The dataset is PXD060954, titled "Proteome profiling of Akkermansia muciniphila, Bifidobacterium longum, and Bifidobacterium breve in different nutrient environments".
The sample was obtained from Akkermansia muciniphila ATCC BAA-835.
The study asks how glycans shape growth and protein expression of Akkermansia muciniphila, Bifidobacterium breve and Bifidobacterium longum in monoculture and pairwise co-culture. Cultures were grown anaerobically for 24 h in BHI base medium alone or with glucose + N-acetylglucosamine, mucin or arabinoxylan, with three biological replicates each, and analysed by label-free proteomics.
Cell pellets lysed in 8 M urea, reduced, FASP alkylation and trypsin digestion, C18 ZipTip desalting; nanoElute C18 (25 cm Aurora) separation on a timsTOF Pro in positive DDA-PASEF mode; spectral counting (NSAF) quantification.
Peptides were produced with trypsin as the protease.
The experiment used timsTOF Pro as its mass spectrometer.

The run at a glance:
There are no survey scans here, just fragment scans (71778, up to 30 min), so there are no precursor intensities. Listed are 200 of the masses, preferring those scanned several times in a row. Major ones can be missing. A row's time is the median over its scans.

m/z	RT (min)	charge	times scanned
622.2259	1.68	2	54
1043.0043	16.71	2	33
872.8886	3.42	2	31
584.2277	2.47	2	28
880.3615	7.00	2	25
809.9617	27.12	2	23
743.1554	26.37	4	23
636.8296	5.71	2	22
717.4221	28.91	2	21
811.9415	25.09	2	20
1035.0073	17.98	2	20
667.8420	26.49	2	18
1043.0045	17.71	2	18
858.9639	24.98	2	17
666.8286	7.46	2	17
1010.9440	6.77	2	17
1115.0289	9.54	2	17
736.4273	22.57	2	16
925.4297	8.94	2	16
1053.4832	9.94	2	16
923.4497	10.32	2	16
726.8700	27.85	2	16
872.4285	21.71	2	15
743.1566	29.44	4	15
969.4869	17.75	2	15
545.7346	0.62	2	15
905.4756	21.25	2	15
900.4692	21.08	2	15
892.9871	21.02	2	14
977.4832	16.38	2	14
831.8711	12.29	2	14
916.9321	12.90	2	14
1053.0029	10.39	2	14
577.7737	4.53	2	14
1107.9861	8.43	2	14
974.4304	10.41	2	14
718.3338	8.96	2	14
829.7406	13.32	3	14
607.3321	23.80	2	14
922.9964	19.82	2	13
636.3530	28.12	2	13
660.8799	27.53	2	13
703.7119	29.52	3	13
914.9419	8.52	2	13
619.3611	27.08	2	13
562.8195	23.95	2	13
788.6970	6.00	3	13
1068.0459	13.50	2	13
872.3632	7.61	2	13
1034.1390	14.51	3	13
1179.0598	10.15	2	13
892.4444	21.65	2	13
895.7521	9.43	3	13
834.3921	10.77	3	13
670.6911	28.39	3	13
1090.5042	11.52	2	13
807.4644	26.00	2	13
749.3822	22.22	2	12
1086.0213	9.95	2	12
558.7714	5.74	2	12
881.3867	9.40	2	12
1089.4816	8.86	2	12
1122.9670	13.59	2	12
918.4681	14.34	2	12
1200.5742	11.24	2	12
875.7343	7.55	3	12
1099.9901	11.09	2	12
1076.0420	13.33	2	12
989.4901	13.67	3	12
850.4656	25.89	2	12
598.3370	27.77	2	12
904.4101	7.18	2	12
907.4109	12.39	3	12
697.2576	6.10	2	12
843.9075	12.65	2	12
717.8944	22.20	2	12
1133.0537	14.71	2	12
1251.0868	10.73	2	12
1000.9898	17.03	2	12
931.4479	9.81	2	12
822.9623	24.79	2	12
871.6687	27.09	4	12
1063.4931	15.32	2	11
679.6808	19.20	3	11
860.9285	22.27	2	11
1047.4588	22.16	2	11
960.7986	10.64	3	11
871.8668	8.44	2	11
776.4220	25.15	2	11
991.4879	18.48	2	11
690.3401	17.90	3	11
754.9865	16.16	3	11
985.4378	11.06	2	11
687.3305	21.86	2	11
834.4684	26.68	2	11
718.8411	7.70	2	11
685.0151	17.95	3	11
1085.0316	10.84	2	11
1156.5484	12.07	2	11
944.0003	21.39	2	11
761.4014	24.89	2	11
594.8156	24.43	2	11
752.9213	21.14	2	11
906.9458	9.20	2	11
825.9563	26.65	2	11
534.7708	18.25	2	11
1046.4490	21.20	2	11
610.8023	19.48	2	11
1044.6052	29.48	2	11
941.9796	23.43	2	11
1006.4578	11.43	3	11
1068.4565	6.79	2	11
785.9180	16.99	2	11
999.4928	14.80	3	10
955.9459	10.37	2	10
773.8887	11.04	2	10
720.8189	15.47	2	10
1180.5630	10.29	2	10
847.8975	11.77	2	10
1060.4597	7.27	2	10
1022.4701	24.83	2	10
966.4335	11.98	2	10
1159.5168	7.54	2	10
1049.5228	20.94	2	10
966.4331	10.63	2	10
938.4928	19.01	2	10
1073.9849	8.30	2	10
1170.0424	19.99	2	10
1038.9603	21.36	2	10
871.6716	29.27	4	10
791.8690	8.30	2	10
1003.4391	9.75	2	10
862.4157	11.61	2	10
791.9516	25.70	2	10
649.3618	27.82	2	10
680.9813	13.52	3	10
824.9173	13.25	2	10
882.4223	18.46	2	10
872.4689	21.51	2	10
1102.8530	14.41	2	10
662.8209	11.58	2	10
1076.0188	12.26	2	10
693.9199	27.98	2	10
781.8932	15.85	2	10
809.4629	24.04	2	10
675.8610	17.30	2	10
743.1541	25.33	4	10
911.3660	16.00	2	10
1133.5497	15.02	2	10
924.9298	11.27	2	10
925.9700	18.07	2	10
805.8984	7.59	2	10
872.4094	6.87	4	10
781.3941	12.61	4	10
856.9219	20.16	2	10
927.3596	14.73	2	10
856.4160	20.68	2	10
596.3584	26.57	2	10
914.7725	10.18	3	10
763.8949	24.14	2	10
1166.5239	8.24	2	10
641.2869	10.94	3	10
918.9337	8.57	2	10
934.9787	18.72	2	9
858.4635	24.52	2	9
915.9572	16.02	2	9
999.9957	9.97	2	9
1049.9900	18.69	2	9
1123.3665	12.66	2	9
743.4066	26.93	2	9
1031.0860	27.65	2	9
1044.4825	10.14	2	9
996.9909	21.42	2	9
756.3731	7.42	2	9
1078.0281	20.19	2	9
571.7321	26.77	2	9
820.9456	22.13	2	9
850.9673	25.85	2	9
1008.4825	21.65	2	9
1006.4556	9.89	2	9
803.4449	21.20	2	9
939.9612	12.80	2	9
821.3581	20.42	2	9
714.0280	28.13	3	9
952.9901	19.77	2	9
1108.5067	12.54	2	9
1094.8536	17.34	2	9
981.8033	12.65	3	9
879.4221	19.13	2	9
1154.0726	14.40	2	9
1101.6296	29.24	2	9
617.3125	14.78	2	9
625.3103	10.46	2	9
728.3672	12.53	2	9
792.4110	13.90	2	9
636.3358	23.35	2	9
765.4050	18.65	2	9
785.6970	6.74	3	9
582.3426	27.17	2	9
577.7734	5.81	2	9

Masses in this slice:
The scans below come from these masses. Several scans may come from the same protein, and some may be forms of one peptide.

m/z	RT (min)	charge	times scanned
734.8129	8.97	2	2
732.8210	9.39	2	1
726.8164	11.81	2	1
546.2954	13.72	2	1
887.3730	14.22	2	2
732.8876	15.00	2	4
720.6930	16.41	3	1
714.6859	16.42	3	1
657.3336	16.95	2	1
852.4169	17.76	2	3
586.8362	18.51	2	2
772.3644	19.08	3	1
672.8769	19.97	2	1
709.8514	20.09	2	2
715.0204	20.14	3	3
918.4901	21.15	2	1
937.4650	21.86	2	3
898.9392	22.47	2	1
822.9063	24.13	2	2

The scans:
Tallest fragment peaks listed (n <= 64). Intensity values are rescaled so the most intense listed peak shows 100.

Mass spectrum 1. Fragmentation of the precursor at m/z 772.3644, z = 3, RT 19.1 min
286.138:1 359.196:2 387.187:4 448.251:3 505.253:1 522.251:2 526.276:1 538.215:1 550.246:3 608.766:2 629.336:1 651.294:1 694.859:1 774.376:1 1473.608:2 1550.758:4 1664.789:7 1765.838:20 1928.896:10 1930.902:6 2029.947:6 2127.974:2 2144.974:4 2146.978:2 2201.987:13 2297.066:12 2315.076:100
Candidates, best first:
1. IGDTYTDYMRPC[Carbamidomethyl]PSPLPGFK 0.90
Protein: Elongation factor 4 (lepA, B2UQX7)
Annotation: 448.25 is y4, 1664.79 is y14, 1765.84 is y15, 1928.90 is y16, 2029.95 is y17, 2144.97 is y18, 2201.99 is y19, 286.14 is b3, 387.19 is b4, 550.25 is b5, 651.29 is b6, 608.77 is b10(2+), 1473.61 is b12, 522.25 is a5, 2315.08 is prec

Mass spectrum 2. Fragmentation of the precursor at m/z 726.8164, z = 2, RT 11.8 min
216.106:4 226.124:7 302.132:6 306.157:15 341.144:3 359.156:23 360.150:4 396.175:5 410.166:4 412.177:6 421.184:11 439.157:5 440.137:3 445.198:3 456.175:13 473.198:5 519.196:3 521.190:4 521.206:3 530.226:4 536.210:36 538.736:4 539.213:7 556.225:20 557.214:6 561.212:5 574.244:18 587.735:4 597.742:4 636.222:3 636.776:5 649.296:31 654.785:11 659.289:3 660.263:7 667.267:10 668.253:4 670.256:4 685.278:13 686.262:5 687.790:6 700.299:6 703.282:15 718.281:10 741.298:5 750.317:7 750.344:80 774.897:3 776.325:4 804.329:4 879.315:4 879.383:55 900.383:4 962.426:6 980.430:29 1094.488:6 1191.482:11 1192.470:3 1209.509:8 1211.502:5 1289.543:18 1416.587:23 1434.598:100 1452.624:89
Candidates, best first:
1. GSVDNTETIDDMR 0.99
Protein: Elongation factor 4 (lepA, B2UQX7)
Annotation: 306.16 is y2, 421.18 is y3, 536.21 is y4, 649.30 is y5, 750.34 is y6, 879.38 is y7, 980.43 is y8, 1094.49 is y9, 1209.51 is y10, 654.79 is y11(2+), 359.16 is b4, 473.20 is b5, 574.24 is b6, 703.28 is b7, 804.33 is b8, 962.43 is y8-18, 538.74 is y9-18(2+), 1191.48 is y10-18, 1192.47 is y10-17, 341.14 is b4-18, 456.18 is b5-17, 556.23 is b6-18, 557.21 is b6-17, 685.28 is b7-18, 686.26 is b7-17, 900.38 is b9-17, 1452.62 is prec, 302.13 is int SVD

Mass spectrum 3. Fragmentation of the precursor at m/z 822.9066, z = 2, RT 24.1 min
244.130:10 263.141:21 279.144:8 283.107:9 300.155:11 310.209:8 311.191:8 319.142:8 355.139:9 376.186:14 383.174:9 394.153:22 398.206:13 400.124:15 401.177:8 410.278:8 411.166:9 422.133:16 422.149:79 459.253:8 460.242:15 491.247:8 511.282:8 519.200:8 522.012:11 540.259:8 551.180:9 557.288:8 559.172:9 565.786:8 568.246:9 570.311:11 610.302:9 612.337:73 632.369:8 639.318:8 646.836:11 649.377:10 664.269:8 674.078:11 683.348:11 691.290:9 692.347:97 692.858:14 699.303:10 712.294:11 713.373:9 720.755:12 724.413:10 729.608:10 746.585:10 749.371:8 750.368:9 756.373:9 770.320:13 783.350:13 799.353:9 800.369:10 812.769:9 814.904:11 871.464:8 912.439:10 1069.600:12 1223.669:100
Candidates, best first:
1. FNC[Carbamidomethyl]PPEIYLLELH 0.99
Protein: Metallophosphoesterase (Amuc_0752, B2UQ53)
Annotation: 398.21 is y3, 511.28 is y4, 1223.67 is y10, 612.34 is y10(2+), 692.35 is y11(2+), 749.37 is y12(2+), 422.15 is b3, 519.20 is b4, 683.35 is y11-18(2+), 394.15 is a3

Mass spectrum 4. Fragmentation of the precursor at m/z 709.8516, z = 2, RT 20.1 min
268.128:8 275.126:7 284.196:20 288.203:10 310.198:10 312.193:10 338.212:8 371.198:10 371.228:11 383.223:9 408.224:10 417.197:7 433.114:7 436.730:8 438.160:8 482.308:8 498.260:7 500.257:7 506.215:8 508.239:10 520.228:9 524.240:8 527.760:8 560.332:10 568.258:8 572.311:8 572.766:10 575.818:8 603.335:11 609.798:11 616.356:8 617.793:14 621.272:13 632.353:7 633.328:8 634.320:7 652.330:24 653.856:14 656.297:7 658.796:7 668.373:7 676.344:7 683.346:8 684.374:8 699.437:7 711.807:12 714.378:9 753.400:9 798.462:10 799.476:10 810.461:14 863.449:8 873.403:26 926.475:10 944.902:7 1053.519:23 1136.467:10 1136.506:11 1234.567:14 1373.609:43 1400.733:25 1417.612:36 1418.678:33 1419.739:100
Candidates, best first:
1. ALVFDSVYDAYR 0.90
Protein: Elongation factor 4 (lepA, B2UQX7)
Annotation: 524.24 is y4, 873.40 is y7, 568.26 is y9(2+), 1234.57 is y10, 617.79 is y10(2+), 284.20 is b3, 633.33 is b6, 714.38 is b7-18

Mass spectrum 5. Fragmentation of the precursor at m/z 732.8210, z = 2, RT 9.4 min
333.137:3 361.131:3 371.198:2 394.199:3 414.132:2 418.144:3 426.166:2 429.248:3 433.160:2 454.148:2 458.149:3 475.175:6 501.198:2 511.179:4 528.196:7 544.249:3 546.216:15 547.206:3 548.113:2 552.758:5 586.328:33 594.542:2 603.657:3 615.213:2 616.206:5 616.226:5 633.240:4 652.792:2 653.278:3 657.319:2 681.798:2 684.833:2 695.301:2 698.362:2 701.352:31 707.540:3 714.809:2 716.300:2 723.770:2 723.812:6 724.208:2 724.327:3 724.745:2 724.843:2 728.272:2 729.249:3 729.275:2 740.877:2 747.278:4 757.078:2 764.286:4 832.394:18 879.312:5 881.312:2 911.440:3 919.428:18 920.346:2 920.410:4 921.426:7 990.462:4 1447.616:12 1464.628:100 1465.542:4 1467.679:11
Candidates, best first:
1. GSSENASMDPATAAR 0.90
Protein: Metallophosphoesterase (Amuc_0752, B2UQ53)
Annotation: 586.33 is y6, 701.35 is y7, 832.39 is y8, 919.43 is y9, 990.46 is y10, 552.76 is y11(2+), 361.13 is b4, 475.18 is b5, 546.22 is b6, 633.24 is b7, 764.29 is b8, 879.31 is b9, 544.25 is y11-17(2+), 695.30 is y14-18(2+), 458.15 is b5-17, 528.20 is b6-18, 616.23 is b7-17, 333.14 is a4, 723.81 is prec-18(2+), 1464.63 is prec

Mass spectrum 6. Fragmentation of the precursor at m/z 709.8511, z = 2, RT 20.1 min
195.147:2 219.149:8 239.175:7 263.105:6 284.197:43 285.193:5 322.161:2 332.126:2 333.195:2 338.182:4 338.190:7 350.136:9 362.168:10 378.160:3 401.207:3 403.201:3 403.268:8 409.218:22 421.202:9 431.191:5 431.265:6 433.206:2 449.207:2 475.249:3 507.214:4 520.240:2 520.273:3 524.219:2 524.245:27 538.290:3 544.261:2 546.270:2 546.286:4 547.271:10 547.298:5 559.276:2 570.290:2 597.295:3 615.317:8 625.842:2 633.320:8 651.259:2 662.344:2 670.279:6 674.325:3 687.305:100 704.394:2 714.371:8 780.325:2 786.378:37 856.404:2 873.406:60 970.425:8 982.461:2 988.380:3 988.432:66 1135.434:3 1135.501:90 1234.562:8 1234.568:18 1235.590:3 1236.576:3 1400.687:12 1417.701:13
Same precursor as scan 4 and at about the same time. Shared peaks include that scan's b3, b6, y4, y7 and y10.
Candidates, best first:
1. ALVFDSVYDAYR 0.99
Protein: Elongation factor 4 (lepA, B2UQX7)
Annotation: 338.18 is y2, 409.22 is y3, 524.25 is y4, 687.31 is y5, 786.38 is y6, 873.41 is y7, 988.43 is y8, 1135.50 is y9, 1234.57 is y10, 674.33 is y11(2+), 284.20 is b3, 431.27 is b4, 546.29 is b5, 633.32 is b6, 507.21 is y4-17, 670.28 is y5-17, 970.43 is y8-18, 615.32 is b6-18, 714.37 is b7-18, 403.27 is a4, 350.14 is int FDS, 362.17 is int VFD, 475.25 is int LVFD

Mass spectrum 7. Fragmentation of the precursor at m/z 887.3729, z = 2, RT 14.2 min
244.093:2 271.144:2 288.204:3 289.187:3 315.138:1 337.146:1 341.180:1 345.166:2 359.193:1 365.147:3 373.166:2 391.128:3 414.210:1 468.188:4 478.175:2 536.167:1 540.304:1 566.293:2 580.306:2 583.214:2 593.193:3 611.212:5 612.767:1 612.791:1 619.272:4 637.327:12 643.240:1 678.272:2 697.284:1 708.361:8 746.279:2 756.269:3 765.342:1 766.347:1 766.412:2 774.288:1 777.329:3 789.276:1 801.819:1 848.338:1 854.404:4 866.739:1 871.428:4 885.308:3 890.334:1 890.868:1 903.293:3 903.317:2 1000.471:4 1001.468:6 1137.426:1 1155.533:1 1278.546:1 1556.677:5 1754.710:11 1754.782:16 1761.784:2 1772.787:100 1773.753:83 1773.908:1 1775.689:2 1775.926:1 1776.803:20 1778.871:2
Candidates, best first:
1. GYGSMDYEYAGYQAAK 0.99
Protein: Elongation factor 4 (lepA, B2UQX7)
Annotation: 289.19 is y3, 580.31 is y5, 637.33 is y6, 708.36 is y7, 871.43 is y8, 1000.47 is y9, 1278.55 is y11, 777.33 is y14(2+), 365.15 is b4, 611.21 is b6, 903.32 is b8, 1137.43 is b10, 854.40 is y8-17, 478.18 is b5-18, 593.19 is b6-18, 756.27 is b7-18, 885.31 is b8-18, 583.21 is a6

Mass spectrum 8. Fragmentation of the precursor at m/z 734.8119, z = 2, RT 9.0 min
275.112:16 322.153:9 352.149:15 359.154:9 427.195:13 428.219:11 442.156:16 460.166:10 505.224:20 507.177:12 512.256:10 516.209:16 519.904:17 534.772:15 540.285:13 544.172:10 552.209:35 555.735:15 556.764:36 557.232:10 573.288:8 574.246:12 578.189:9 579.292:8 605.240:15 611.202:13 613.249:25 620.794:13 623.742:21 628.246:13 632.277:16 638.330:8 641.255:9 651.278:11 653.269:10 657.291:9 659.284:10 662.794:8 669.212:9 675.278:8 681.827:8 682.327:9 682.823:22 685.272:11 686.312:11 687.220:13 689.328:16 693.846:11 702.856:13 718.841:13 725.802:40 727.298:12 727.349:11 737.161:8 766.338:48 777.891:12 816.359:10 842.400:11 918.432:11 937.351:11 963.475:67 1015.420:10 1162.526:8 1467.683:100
Against scan 2, this peptide measures about 15.99 Da heavier. Recurring here: that scan's b4 and b6. Moved by the same mass, divided by the ion's charge: scan 2's y2 to 322.15, y4 to 552.21, y6 to 766.34, y11(2+) to 662.79.
Candidates, best first:
1. GSVDNTETIDDM[Oxidation]R 0.99
Protein: Elongation factor 4 (lepA, B2UQX7)
Annotation: 322.15 is y2, 552.21 is y4, 766.34 is y6, 555.74 is y9(2+), 613.25 is y10(2+), 662.79 is y11(2+), 359.15 is b4, 574.25 is b6, 685.27 is b7-18, 1015.42 is b10-17, 725.80 is prec-18(2+), 460.17 is int DNTE

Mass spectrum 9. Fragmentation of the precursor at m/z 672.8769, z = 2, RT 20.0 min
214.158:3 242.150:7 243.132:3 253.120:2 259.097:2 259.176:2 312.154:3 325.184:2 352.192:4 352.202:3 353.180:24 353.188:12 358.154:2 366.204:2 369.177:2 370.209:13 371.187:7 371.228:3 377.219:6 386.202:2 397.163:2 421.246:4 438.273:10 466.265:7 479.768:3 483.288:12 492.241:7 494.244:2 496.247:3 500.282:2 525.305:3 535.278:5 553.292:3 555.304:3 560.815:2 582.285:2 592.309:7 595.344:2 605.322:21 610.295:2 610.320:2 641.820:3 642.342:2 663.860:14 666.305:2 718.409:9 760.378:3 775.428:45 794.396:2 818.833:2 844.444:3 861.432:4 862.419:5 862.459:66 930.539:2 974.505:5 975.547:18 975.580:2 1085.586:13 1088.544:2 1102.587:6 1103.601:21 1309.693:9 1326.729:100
Candidates, best first:
1. QLQLSGILDTTR 0.99
Protein: Metallophosphoesterase (Amuc_0752, B2UQ53)
Annotation: 377.22 is y3, 492.24 is y4, 605.32 is y5, 718.41 is y6, 775.43 is y7, 862.46 is y8, 975.55 is y9, 1103.60 is y10, 242.15 is b2, 370.21 is b3, 483.29 is b4, 844.44 is y8-18, 479.77 is y9-17(2+), 1085.59 is y10-18, 352.20 is b3-18, 353.18 is b3-17, 466.27 is b4-17, 553.29 is b5-17, 610.32 is b6-17, 214.16 is a2, 371.23 is int LSGI, 386.20 is int QLSG

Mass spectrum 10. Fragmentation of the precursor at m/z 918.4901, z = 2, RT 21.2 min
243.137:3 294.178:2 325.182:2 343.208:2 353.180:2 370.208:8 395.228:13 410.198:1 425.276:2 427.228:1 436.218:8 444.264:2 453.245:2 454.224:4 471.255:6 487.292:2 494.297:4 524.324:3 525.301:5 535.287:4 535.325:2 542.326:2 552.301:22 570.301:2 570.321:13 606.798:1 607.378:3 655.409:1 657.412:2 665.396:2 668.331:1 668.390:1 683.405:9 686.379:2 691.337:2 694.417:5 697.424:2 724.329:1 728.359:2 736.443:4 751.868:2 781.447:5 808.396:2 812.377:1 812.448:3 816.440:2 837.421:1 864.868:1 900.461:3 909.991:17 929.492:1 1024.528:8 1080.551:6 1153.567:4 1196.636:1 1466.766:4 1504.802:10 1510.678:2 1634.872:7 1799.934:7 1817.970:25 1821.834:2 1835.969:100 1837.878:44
Candidates, best first:
1. QAGITVLEDQSSLVTFK 0.99
Protein: Metallophosphoesterase (Amuc_0752, B2UQ53)
Annotation: 294.18 is y2, 395.23 is y3, 494.30 is y4, 607.38 is y5, 694.42 is y6, 781.45 is y7, 1024.53 is y9, 1153.57 is y10, 1466.77 is y13, 370.21 is b4, 471.26 is b5, 570.32 is b6, 683.41 is b7, 812.45 is b8, 353.18 is b4-17, 453.25 is b5-18, 454.22 is b5-17, 665.40 is b7-18, 542.33 is a6, 655.41 is a7, 1835.97 is prec

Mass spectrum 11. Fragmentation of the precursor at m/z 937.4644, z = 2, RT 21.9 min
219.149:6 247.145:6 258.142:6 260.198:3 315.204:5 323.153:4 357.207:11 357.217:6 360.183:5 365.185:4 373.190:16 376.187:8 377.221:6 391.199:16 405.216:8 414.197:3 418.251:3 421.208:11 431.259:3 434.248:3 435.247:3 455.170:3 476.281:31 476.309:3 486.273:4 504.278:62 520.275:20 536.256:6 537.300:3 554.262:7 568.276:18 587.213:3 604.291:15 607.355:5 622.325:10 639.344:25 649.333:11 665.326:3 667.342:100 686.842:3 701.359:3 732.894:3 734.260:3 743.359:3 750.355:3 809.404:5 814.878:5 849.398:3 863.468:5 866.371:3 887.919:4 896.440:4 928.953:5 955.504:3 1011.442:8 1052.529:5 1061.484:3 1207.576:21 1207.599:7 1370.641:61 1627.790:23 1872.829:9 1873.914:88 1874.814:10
Candidates, best first:
1. VFSGIYPVDSSDFEALK 0.99
Protein: Elongation factor 4 (lepA, B2UQX7)
Annotation: 260.20 is y2, 607.36 is y5, 809.40 is y7, 896.44 is y8, 1207.58 is y11, 604.29 is y11(2+), 1370.64 is y12, 1627.79 is y15, 887.92 is y16(2+), 247.15 is b2, 391.20 is b4, 504.28 is b5, 667.34 is b6, 863.47 is b8, 373.19 is b4-18, 486.27 is b5-18, 649.33 is b6-18, 219.15 is a2, 928.95 is prec-17(2+), 1873.91 is prec, 405.22 is int FSGI, 421.21 is int SGIY

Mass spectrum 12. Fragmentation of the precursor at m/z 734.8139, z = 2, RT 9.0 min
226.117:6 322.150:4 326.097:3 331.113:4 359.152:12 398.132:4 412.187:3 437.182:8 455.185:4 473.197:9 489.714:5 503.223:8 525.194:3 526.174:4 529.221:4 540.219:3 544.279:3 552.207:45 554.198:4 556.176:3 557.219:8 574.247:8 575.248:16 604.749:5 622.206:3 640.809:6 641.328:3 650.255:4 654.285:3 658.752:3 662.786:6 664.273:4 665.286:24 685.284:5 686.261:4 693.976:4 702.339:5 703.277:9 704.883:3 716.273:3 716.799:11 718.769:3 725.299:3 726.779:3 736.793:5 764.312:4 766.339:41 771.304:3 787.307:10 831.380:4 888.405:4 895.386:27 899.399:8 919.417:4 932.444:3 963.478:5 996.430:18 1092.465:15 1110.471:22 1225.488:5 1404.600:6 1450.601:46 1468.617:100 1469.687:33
Same precursor as scan 8 and at about the same time. Recurring here: scan 8's b4, b6, y2, y4, y6 and y11(2+).
Candidates, best first:
1. GSVDNTETIDDM[Oxidation]R 0.99
Protein: Elongation factor 4 (lepA, B2UQX7)
Annotation: 322.15 is y2, 437.18 is y3, 552.21 is y4, 665.29 is y5, 766.34 is y6, 895.39 is y7, 996.43 is y8, 1110.47 is y9, 1225.49 is y10, 662.79 is y11(2+), 359.15 is b4, 473.20 is b5, 574.25 is b6, 703.28 is b7, 702.34 is y6-64, 831.38 is y7-64, 489.71 is y8-18(2+), 1092.47 is y9-18, 604.75 is y10-17(2+), 654.29 is y11-17(2+), 226.12 is b3-18, 455.19 is b5-18, 557.22 is b6-17, 685.28 is b7-18, 686.26 is b7-17, 787.31 is b8-17, 899.40 is b9-18, 1468.62 is prec

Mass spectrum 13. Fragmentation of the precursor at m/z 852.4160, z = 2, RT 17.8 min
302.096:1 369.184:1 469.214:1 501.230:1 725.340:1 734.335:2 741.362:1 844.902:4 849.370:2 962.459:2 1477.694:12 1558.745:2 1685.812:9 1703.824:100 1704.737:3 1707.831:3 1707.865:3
Candidates, best first:
1. EKQDQLLDAMDLER 0.60
2. something else 0.40
Protein: Elongation factor 4 (lepA, B2UQX7), if the peptide is right
Annotation: 849.37 is y7, 962.46 is y8, 501.23 is b4, 725.34 is b6-17, 1703.82 is prec

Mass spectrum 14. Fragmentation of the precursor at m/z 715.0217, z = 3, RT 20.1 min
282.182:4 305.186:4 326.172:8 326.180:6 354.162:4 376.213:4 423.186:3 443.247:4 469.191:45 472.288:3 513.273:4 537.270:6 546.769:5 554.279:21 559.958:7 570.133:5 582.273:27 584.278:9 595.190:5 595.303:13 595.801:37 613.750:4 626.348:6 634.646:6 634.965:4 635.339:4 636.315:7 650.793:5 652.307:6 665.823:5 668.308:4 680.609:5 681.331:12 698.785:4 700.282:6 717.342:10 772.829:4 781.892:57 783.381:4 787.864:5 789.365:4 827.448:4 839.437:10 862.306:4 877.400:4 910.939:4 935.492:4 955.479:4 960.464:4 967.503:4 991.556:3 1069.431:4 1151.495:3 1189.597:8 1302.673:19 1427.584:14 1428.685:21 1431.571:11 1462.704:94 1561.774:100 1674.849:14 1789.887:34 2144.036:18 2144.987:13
Candidates, best first:
1. [Gln->pyro-Glu]-QLEDIVC[Carbamidomethyl]IPHEEAIHASAK 0.99
Protein: Elongation factor 4 (lepA, B2UQX7)
Annotation: 305.19 is y3, 376.21 is y4, 513.27 is y5, 626.35 is y6, 955.48 is y9, 546.77 is y10(2+), 1189.60 is y11, 595.30 is y11(2+), 1302.67 is y12, 1462.70 is y13, 1561.77 is y14, 1674.85 is y15, 1789.89 is y16, 354.16 is b3, 469.19 is b4, 582.27 is b5, 681.33 is b6, 650.79 is b11-17(2+), 910.94 is b16-18(2+), 326.17 is a3, 554.28 is a5

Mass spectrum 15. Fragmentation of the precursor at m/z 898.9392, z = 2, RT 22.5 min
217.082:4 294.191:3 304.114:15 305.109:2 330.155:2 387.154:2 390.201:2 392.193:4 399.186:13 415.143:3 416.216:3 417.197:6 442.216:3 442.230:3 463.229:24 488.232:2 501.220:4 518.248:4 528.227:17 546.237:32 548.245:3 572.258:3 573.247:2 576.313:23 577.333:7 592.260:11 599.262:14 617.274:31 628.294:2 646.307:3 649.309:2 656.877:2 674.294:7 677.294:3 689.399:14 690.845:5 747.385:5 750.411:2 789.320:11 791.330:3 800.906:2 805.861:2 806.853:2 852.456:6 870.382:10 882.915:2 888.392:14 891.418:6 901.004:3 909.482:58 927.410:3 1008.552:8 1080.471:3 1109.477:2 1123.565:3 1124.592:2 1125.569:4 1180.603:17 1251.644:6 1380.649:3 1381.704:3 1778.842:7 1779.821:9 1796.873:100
Candidates, best first:
1. TDSLEAGDVGYIIANMK 0.99
Protein: Elongation factor 4 (lepA, B2UQX7)
Annotation: 392.19 is y3, 463.23 is y4, 576.31 is y5, 689.40 is y6, 852.46 is y7, 909.48 is y8, 1008.55 is y9, 1123.57 is y10, 1180.60 is y11, 1251.64 is y12, 690.85 is y13(2+), 747.39 is y14(2+), 217.08 is b2, 304.11 is b3, 417.20 is b4, 546.24 is b5, 617.27 is b6, 674.29 is b7, 789.32 is b8, 888.39 is b9, 399.19 is b4-18, 528.23 is b5-18, 599.26 is b6-18, 870.38 is b9-18, 927.41 is b10-18, 1796.87 is prec

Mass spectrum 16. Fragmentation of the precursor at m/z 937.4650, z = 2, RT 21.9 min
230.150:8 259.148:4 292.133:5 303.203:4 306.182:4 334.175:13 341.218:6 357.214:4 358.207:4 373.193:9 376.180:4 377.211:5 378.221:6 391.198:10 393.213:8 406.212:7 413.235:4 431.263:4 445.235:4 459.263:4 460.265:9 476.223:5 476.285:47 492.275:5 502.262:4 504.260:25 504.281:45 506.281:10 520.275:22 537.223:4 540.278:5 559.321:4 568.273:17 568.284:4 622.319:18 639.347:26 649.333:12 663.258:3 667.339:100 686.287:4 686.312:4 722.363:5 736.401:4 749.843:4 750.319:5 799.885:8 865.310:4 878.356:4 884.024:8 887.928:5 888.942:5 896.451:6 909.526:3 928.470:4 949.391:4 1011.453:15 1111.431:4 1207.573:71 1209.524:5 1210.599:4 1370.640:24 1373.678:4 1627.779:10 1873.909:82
The same precursor as scan 11 and at about the same time. Recurring here: that scan's b4, b5, b6, y8, y11, y12, y15 and y16(2+).
Candidates, best first:
1. VFSGIYPVDSSDFEALK 0.99
Protein: Elongation factor 4 (lepA, B2UQX7)
Annotation: 722.36 is y6, 896.45 is y8, 1011.45 is y9, 1207.57 is y11, 1370.64 is y12, 1627.78 is y15, 887.93 is y16(2+), 334.18 is b3, 391.20 is b4, 504.28 is b5, 667.34 is b6, 373.19 is b4-18, 649.33 is b6-18, 306.18 is a3, 476.29 is a5, 639.35 is a6, 928.47 is prec-18(2+), 1873.91 is prec

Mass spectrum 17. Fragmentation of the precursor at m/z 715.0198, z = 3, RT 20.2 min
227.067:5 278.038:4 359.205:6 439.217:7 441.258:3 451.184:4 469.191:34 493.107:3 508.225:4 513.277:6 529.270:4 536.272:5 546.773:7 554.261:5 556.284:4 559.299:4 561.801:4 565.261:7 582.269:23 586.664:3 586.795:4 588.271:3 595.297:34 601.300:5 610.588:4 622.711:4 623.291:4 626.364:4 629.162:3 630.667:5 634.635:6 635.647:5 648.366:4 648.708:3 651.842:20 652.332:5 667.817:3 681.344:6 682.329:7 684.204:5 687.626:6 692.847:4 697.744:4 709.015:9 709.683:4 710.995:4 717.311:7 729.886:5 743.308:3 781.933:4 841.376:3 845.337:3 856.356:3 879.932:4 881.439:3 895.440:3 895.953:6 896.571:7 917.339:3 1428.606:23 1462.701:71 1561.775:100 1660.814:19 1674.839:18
The same precursor as scan 14 and at about the same time. The peaks in common include scan 14's b5, b6, y5, y10(2+), y11(2+), y13, y14 and y15.
Candidates, best first:
1. [Gln->pyro-Glu]-QLEDIVC[Carbamidomethyl]IPHEEAIHASAK 0.99
Protein: Elongation factor 4 (lepA, B2UQX7)
Annotation: 513.28 is y5, 626.36 is y6, 546.77 is y10(2+), 595.30 is y11(2+), 651.84 is y12(2+), 1462.70 is y13, 1561.78 is y14, 1674.84 is y15, 895.44 is y16(2+), 469.19 is b4, 582.27 is b5, 681.34 is b6, 841.38 is b7, 586.80 is y11-17(2+), 451.18 is b4-18, 565.26 is b5-17, 709.02 is prec-18(3+)

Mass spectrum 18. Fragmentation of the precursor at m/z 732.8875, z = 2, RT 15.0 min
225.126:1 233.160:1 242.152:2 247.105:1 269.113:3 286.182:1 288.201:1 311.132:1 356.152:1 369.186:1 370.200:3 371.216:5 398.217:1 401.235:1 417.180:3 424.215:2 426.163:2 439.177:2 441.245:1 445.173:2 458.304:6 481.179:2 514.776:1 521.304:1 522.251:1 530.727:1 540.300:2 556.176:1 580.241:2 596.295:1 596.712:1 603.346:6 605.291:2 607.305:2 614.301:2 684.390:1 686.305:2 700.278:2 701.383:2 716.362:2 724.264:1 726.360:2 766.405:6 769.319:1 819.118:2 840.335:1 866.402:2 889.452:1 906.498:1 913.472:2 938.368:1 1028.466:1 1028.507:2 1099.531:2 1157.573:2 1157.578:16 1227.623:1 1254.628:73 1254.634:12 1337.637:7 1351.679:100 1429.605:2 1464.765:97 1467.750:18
Candidates, best first:
1. IPPPETEQDGLLR 0.99
Protein: Elongation factor 4 (lepA, B2UQX7)
Annotation: 288.20 is y2, 458.30 is y4, 701.38 is y6, 1157.58 is y10, 1254.63 is y11, 1351.68 is y12, 913.47 is y8-18, 522.25 is y9-17(2+), 1464.77 is prec, 700.28 is int PETEQD

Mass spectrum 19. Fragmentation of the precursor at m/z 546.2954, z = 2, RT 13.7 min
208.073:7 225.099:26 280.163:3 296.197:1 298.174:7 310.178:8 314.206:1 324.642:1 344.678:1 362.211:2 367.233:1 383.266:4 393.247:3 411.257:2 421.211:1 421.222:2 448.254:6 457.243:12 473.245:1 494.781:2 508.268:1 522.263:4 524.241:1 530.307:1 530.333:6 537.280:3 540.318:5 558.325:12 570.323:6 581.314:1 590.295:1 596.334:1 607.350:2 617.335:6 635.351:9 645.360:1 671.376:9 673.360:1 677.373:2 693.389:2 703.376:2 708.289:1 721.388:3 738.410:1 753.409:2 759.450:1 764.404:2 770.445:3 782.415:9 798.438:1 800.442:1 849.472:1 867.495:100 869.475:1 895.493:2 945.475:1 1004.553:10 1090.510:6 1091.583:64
Candidates, best first:
1. SHPVTIFYK 0.99
Protein: Elongation factor 4 (lepA, B2UQX7)
Annotation: 310.18 is y2, 457.24 is y3, 570.32 is y4, 671.38 is y5, 770.45 is y6, 867.50 is y7, 1004.55 is y8, 225.10 is b2, 421.22 is b4, 522.26 is b5, 635.35 is b6, 782.42 is b7, 945.48 is b8, 473.25 is b8(2+), 753.41 is y6-17, 849.47 is y7-18, 617.34 is b6-18, 764.40 is b7-18, 1091.58 is prec, 280.16 is int PVT-18, 296.20 is int VTI-18, 298.17 is int PVT, 314.21 is int VTI, 411.26 is int PVTI, 558.33 is int PVTIF, 721.39 is int PVTIFY

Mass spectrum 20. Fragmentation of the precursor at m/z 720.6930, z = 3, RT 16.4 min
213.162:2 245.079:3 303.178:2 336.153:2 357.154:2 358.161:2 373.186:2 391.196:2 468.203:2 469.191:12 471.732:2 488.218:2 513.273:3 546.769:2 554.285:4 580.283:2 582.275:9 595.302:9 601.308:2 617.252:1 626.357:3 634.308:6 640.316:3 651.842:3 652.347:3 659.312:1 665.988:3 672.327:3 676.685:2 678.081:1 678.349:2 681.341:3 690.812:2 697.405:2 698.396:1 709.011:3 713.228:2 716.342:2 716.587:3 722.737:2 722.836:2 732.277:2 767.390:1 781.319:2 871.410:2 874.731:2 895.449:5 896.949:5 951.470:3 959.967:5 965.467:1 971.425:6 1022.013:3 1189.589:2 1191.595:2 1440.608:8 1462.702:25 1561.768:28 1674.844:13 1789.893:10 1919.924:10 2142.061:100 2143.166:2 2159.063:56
Relative to scan 14, this peptide measures about 17.01 Da heavier. The peaks in common include scan 14's y6, y10(2+), y11, y11(2+), y13, y14, y15 and y16.
Candidates, best first:
1. QLEDIVC[Carbamidomethyl]IPHEEAIHASAK 0.99
Protein: Elongation factor 4 (lepA, B2UQX7)
Annotation: 513.27 is y5, 626.36 is y6, 697.41 is y7, 546.77 is y10(2+), 1189.59 is y11, 595.30 is y11(2+), 651.84 is y12(2+), 1462.70 is y13, 1561.77 is y14, 1674.84 is y15, 1789.89 is y16, 895.45 is y16(2+), 959.97 is y17(2+), 640.32 is y17(3+), 722.84 is y13-18(2+), 951.47 is y17-17(2+), 468.20 is b4-18, 469.19 is b4-17, 582.28 is b5-17, 681.34 is b6-17, 659.31 is b11-17(2+), 358.16 is int LED, 373.19 is int IVC[Carbamidomethyl], 652.35 is y12(2+) isotope

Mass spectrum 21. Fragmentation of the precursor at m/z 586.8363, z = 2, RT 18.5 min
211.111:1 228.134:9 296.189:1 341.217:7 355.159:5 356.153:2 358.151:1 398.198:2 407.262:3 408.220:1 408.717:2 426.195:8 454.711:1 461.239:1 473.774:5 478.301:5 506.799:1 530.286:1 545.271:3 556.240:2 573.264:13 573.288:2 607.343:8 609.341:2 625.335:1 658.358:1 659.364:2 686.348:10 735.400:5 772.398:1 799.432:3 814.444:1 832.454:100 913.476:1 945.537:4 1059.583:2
Candidates, best first:
1. INIPQEAFIK 0.99
Protein: Elongation factor 4 (lepA, B2UQX7)
Annotation: 407.26 is y3, 478.30 is y4, 607.34 is y5, 735.40 is y6, 832.45 is y7, 945.54 is y8, 1059.58 is y9, 228.13 is b2, 341.22 is b3, 913.48 is b8, 814.44 is y7-18, 408.22 is y7-17(2+), 355.16 is int PQE, 426.20 is int PQEA, 461.24 is int EAFI, 573.26 is int PQEAF, 686.35 is int PQEAFI

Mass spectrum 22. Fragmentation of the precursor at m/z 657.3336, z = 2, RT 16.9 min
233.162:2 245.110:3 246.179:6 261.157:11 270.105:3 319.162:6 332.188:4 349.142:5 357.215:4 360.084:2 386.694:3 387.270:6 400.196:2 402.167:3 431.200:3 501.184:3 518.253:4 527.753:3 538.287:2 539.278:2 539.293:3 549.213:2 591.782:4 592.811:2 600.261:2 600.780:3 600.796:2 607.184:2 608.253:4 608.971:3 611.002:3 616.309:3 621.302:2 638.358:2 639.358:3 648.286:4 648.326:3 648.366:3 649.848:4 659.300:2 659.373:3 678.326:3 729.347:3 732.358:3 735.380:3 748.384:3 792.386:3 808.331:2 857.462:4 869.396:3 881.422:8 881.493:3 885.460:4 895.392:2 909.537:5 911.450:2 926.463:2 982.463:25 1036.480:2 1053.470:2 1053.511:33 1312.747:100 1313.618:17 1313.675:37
Candidates, best first:
1. LFATDEVYEVK 0.99
Protein: Elongation factor 4 (lepA, B2UQX7)
Annotation: 246.18 is y2, 538.29 is y4, 881.42 is y7, 982.46 is y8, 1053.51 is y9, 600.80 is y10(2+), 261.16 is b2, 357.22 is y3-18, 748.38 is y6-18, 1036.48 is y9-17, 518.25 is y9-18(2+), 591.78 is y10-18(2+), 659.30 is b6-18, 233.16 is a2, 648.33 is prec-18(2+)

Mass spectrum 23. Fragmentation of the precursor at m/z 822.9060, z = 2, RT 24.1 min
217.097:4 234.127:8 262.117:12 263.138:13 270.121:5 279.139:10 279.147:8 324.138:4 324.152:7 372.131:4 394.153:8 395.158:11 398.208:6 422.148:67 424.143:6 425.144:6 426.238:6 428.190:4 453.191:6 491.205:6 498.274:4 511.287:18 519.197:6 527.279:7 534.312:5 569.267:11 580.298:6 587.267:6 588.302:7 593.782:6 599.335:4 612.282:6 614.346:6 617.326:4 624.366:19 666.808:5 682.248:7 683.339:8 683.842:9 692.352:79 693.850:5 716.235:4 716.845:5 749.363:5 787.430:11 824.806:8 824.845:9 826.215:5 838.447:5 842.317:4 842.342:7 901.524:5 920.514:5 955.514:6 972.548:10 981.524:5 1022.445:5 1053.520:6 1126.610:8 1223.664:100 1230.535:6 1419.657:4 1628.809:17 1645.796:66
The same precursor as scan 3 and at about the same time. Recurring here: that scan's b3, b4, y3, y4, y10, y11(2+) and y12(2+).
Candidates, best first:
1. FNC[Carbamidomethyl]PPEIYLLELH 0.99
Protein: Metallophosphoesterase (Amuc_0752, B2UQ53)
Annotation: 398.21 is y3, 511.29 is y4, 624.37 is y5, 787.43 is y6, 1126.61 is y9, 1223.66 is y10, 692.35 is y11(2+), 749.36 is y12(2+), 262.12 is b2, 422.15 is b3, 519.20 is b4, 683.34 is y11-18(2+), 234.13 is a2, 394.15 is a3, 491.21 is a4, 324.15 is int PPE, 372.13 is int NC[Carbamidomethyl]P, 683.84 is y11-18(2+) isotope

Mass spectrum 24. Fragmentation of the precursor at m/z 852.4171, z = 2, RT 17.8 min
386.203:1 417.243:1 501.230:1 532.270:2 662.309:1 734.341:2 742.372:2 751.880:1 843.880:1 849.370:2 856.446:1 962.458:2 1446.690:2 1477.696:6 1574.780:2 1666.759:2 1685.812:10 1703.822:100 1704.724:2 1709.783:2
Candidates, best first:
1. EKQDQLLDAMDLER 0.90
Protein: Elongation factor 4 (lepA, B2UQX7)
Annotation: 417.24 is y3, 532.27 is y4, 734.34 is y6, 849.37 is y7, 962.46 is y8, 1446.69 is y12, 1574.78 is y13, 386.20 is b3, 501.23 is b4, 742.37 is b6, 1703.82 is prec

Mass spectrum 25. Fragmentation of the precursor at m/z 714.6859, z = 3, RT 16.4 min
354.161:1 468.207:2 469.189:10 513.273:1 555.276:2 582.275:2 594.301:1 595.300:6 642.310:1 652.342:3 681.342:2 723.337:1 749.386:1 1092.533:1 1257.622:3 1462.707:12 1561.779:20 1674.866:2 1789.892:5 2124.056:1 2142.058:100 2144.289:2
Candidates, best first:
1. QLED[Dehydrated]IVC[Carbamidomethyl]IPHEEAIHASAK 0.40
2. QLE[Dehydrated]DIVC[Carbamidomethyl]IPHEEAIHASAK 0.15
3. something else 0.45
The peaks do not settle the modification site.
Protein: Elongation factor 4 (lepA, B2UQX7), if the peptide is right
Annotation (best match): 513.27 is y5, 1092.53 is y10, 595.30 is y11(2+), 1462.71 is y13, 1561.78 is y14, 1674.87 is y15, 468.21 is b4, 594.30 is b10(2+), 723.34 is b12(2+), 354.16 is b3-17, 2142.06 is prec

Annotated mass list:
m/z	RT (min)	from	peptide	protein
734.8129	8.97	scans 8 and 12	GSVDNTETIDDM[Oxidation]R	lepA
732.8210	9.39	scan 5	GSSENASMDPATAAR	Metallophosphoesterase (B2UQ53)
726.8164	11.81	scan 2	GSVDNTETIDDMR	lepA
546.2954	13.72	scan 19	SHPVTIFYK	lepA
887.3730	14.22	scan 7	GYGSMDYEYAGYQAAK	lepA
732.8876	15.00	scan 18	IPPPETEQDGLLR	lepA
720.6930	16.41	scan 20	QLEDIVC[Carbamidomethyl]IPHEEAIHASAK	lepA
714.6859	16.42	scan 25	QLED[Dehydrated]IVC[Carbamidomethyl]IPHEEAIHASAK (only a guess)	lepA, if the peptide is right
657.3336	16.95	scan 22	LFATDEVYEVK	lepA
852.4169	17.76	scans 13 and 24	EKQDQLLDAMDLER	lepA
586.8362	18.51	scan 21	INIPQEAFIK	lepA
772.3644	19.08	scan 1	IGDTYTDYMRPC[Carbamidomethyl]PSPLPGFK	lepA
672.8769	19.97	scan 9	QLQLSGILDTTR	Metallophosphoesterase (B2UQ53)
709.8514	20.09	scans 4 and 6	ALVFDSVYDAYR	lepA
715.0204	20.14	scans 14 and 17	[Gln->pyro-Glu]-QLEDIVC[Carbamidomethyl]IPHEEAIHASAK	lepA
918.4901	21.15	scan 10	QAGITVLEDQSSLVTFK	Metallophosphoesterase (B2UQ53)
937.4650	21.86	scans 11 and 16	VFSGIYPVDSSDFEALK	lepA
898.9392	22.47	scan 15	TDSLEAGDVGYIIANMK	lepA
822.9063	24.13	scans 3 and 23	FNC[Carbamidomethyl]PPEIYLLELH	Metallophosphoesterase (B2UQ53)

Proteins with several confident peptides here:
- Scans 1, 2, 4, 6, 7, 8, 11, 12, 14, 15, 16, 17, 18, 19, 20, 21, 22 and 24: 12 peptides of Elongation factor 4 (lepA, B2UQX7). These scans cover residues 37-50, 58-66, 148-166, 182-206, 227-237, 249-265, 272-291, 297-313, 429-441, 467-482 and 584-593 of its 599 residues. Scans 13 and 25 may belong here too.
- Scans 3, 5, 9, 10 and 23: 4 peptides of Metallophosphoesterase (Amuc_0752, B2UQ53). These scans cover residues 100-114, 147-163, 167-178 and 271-283 of its 283 residues.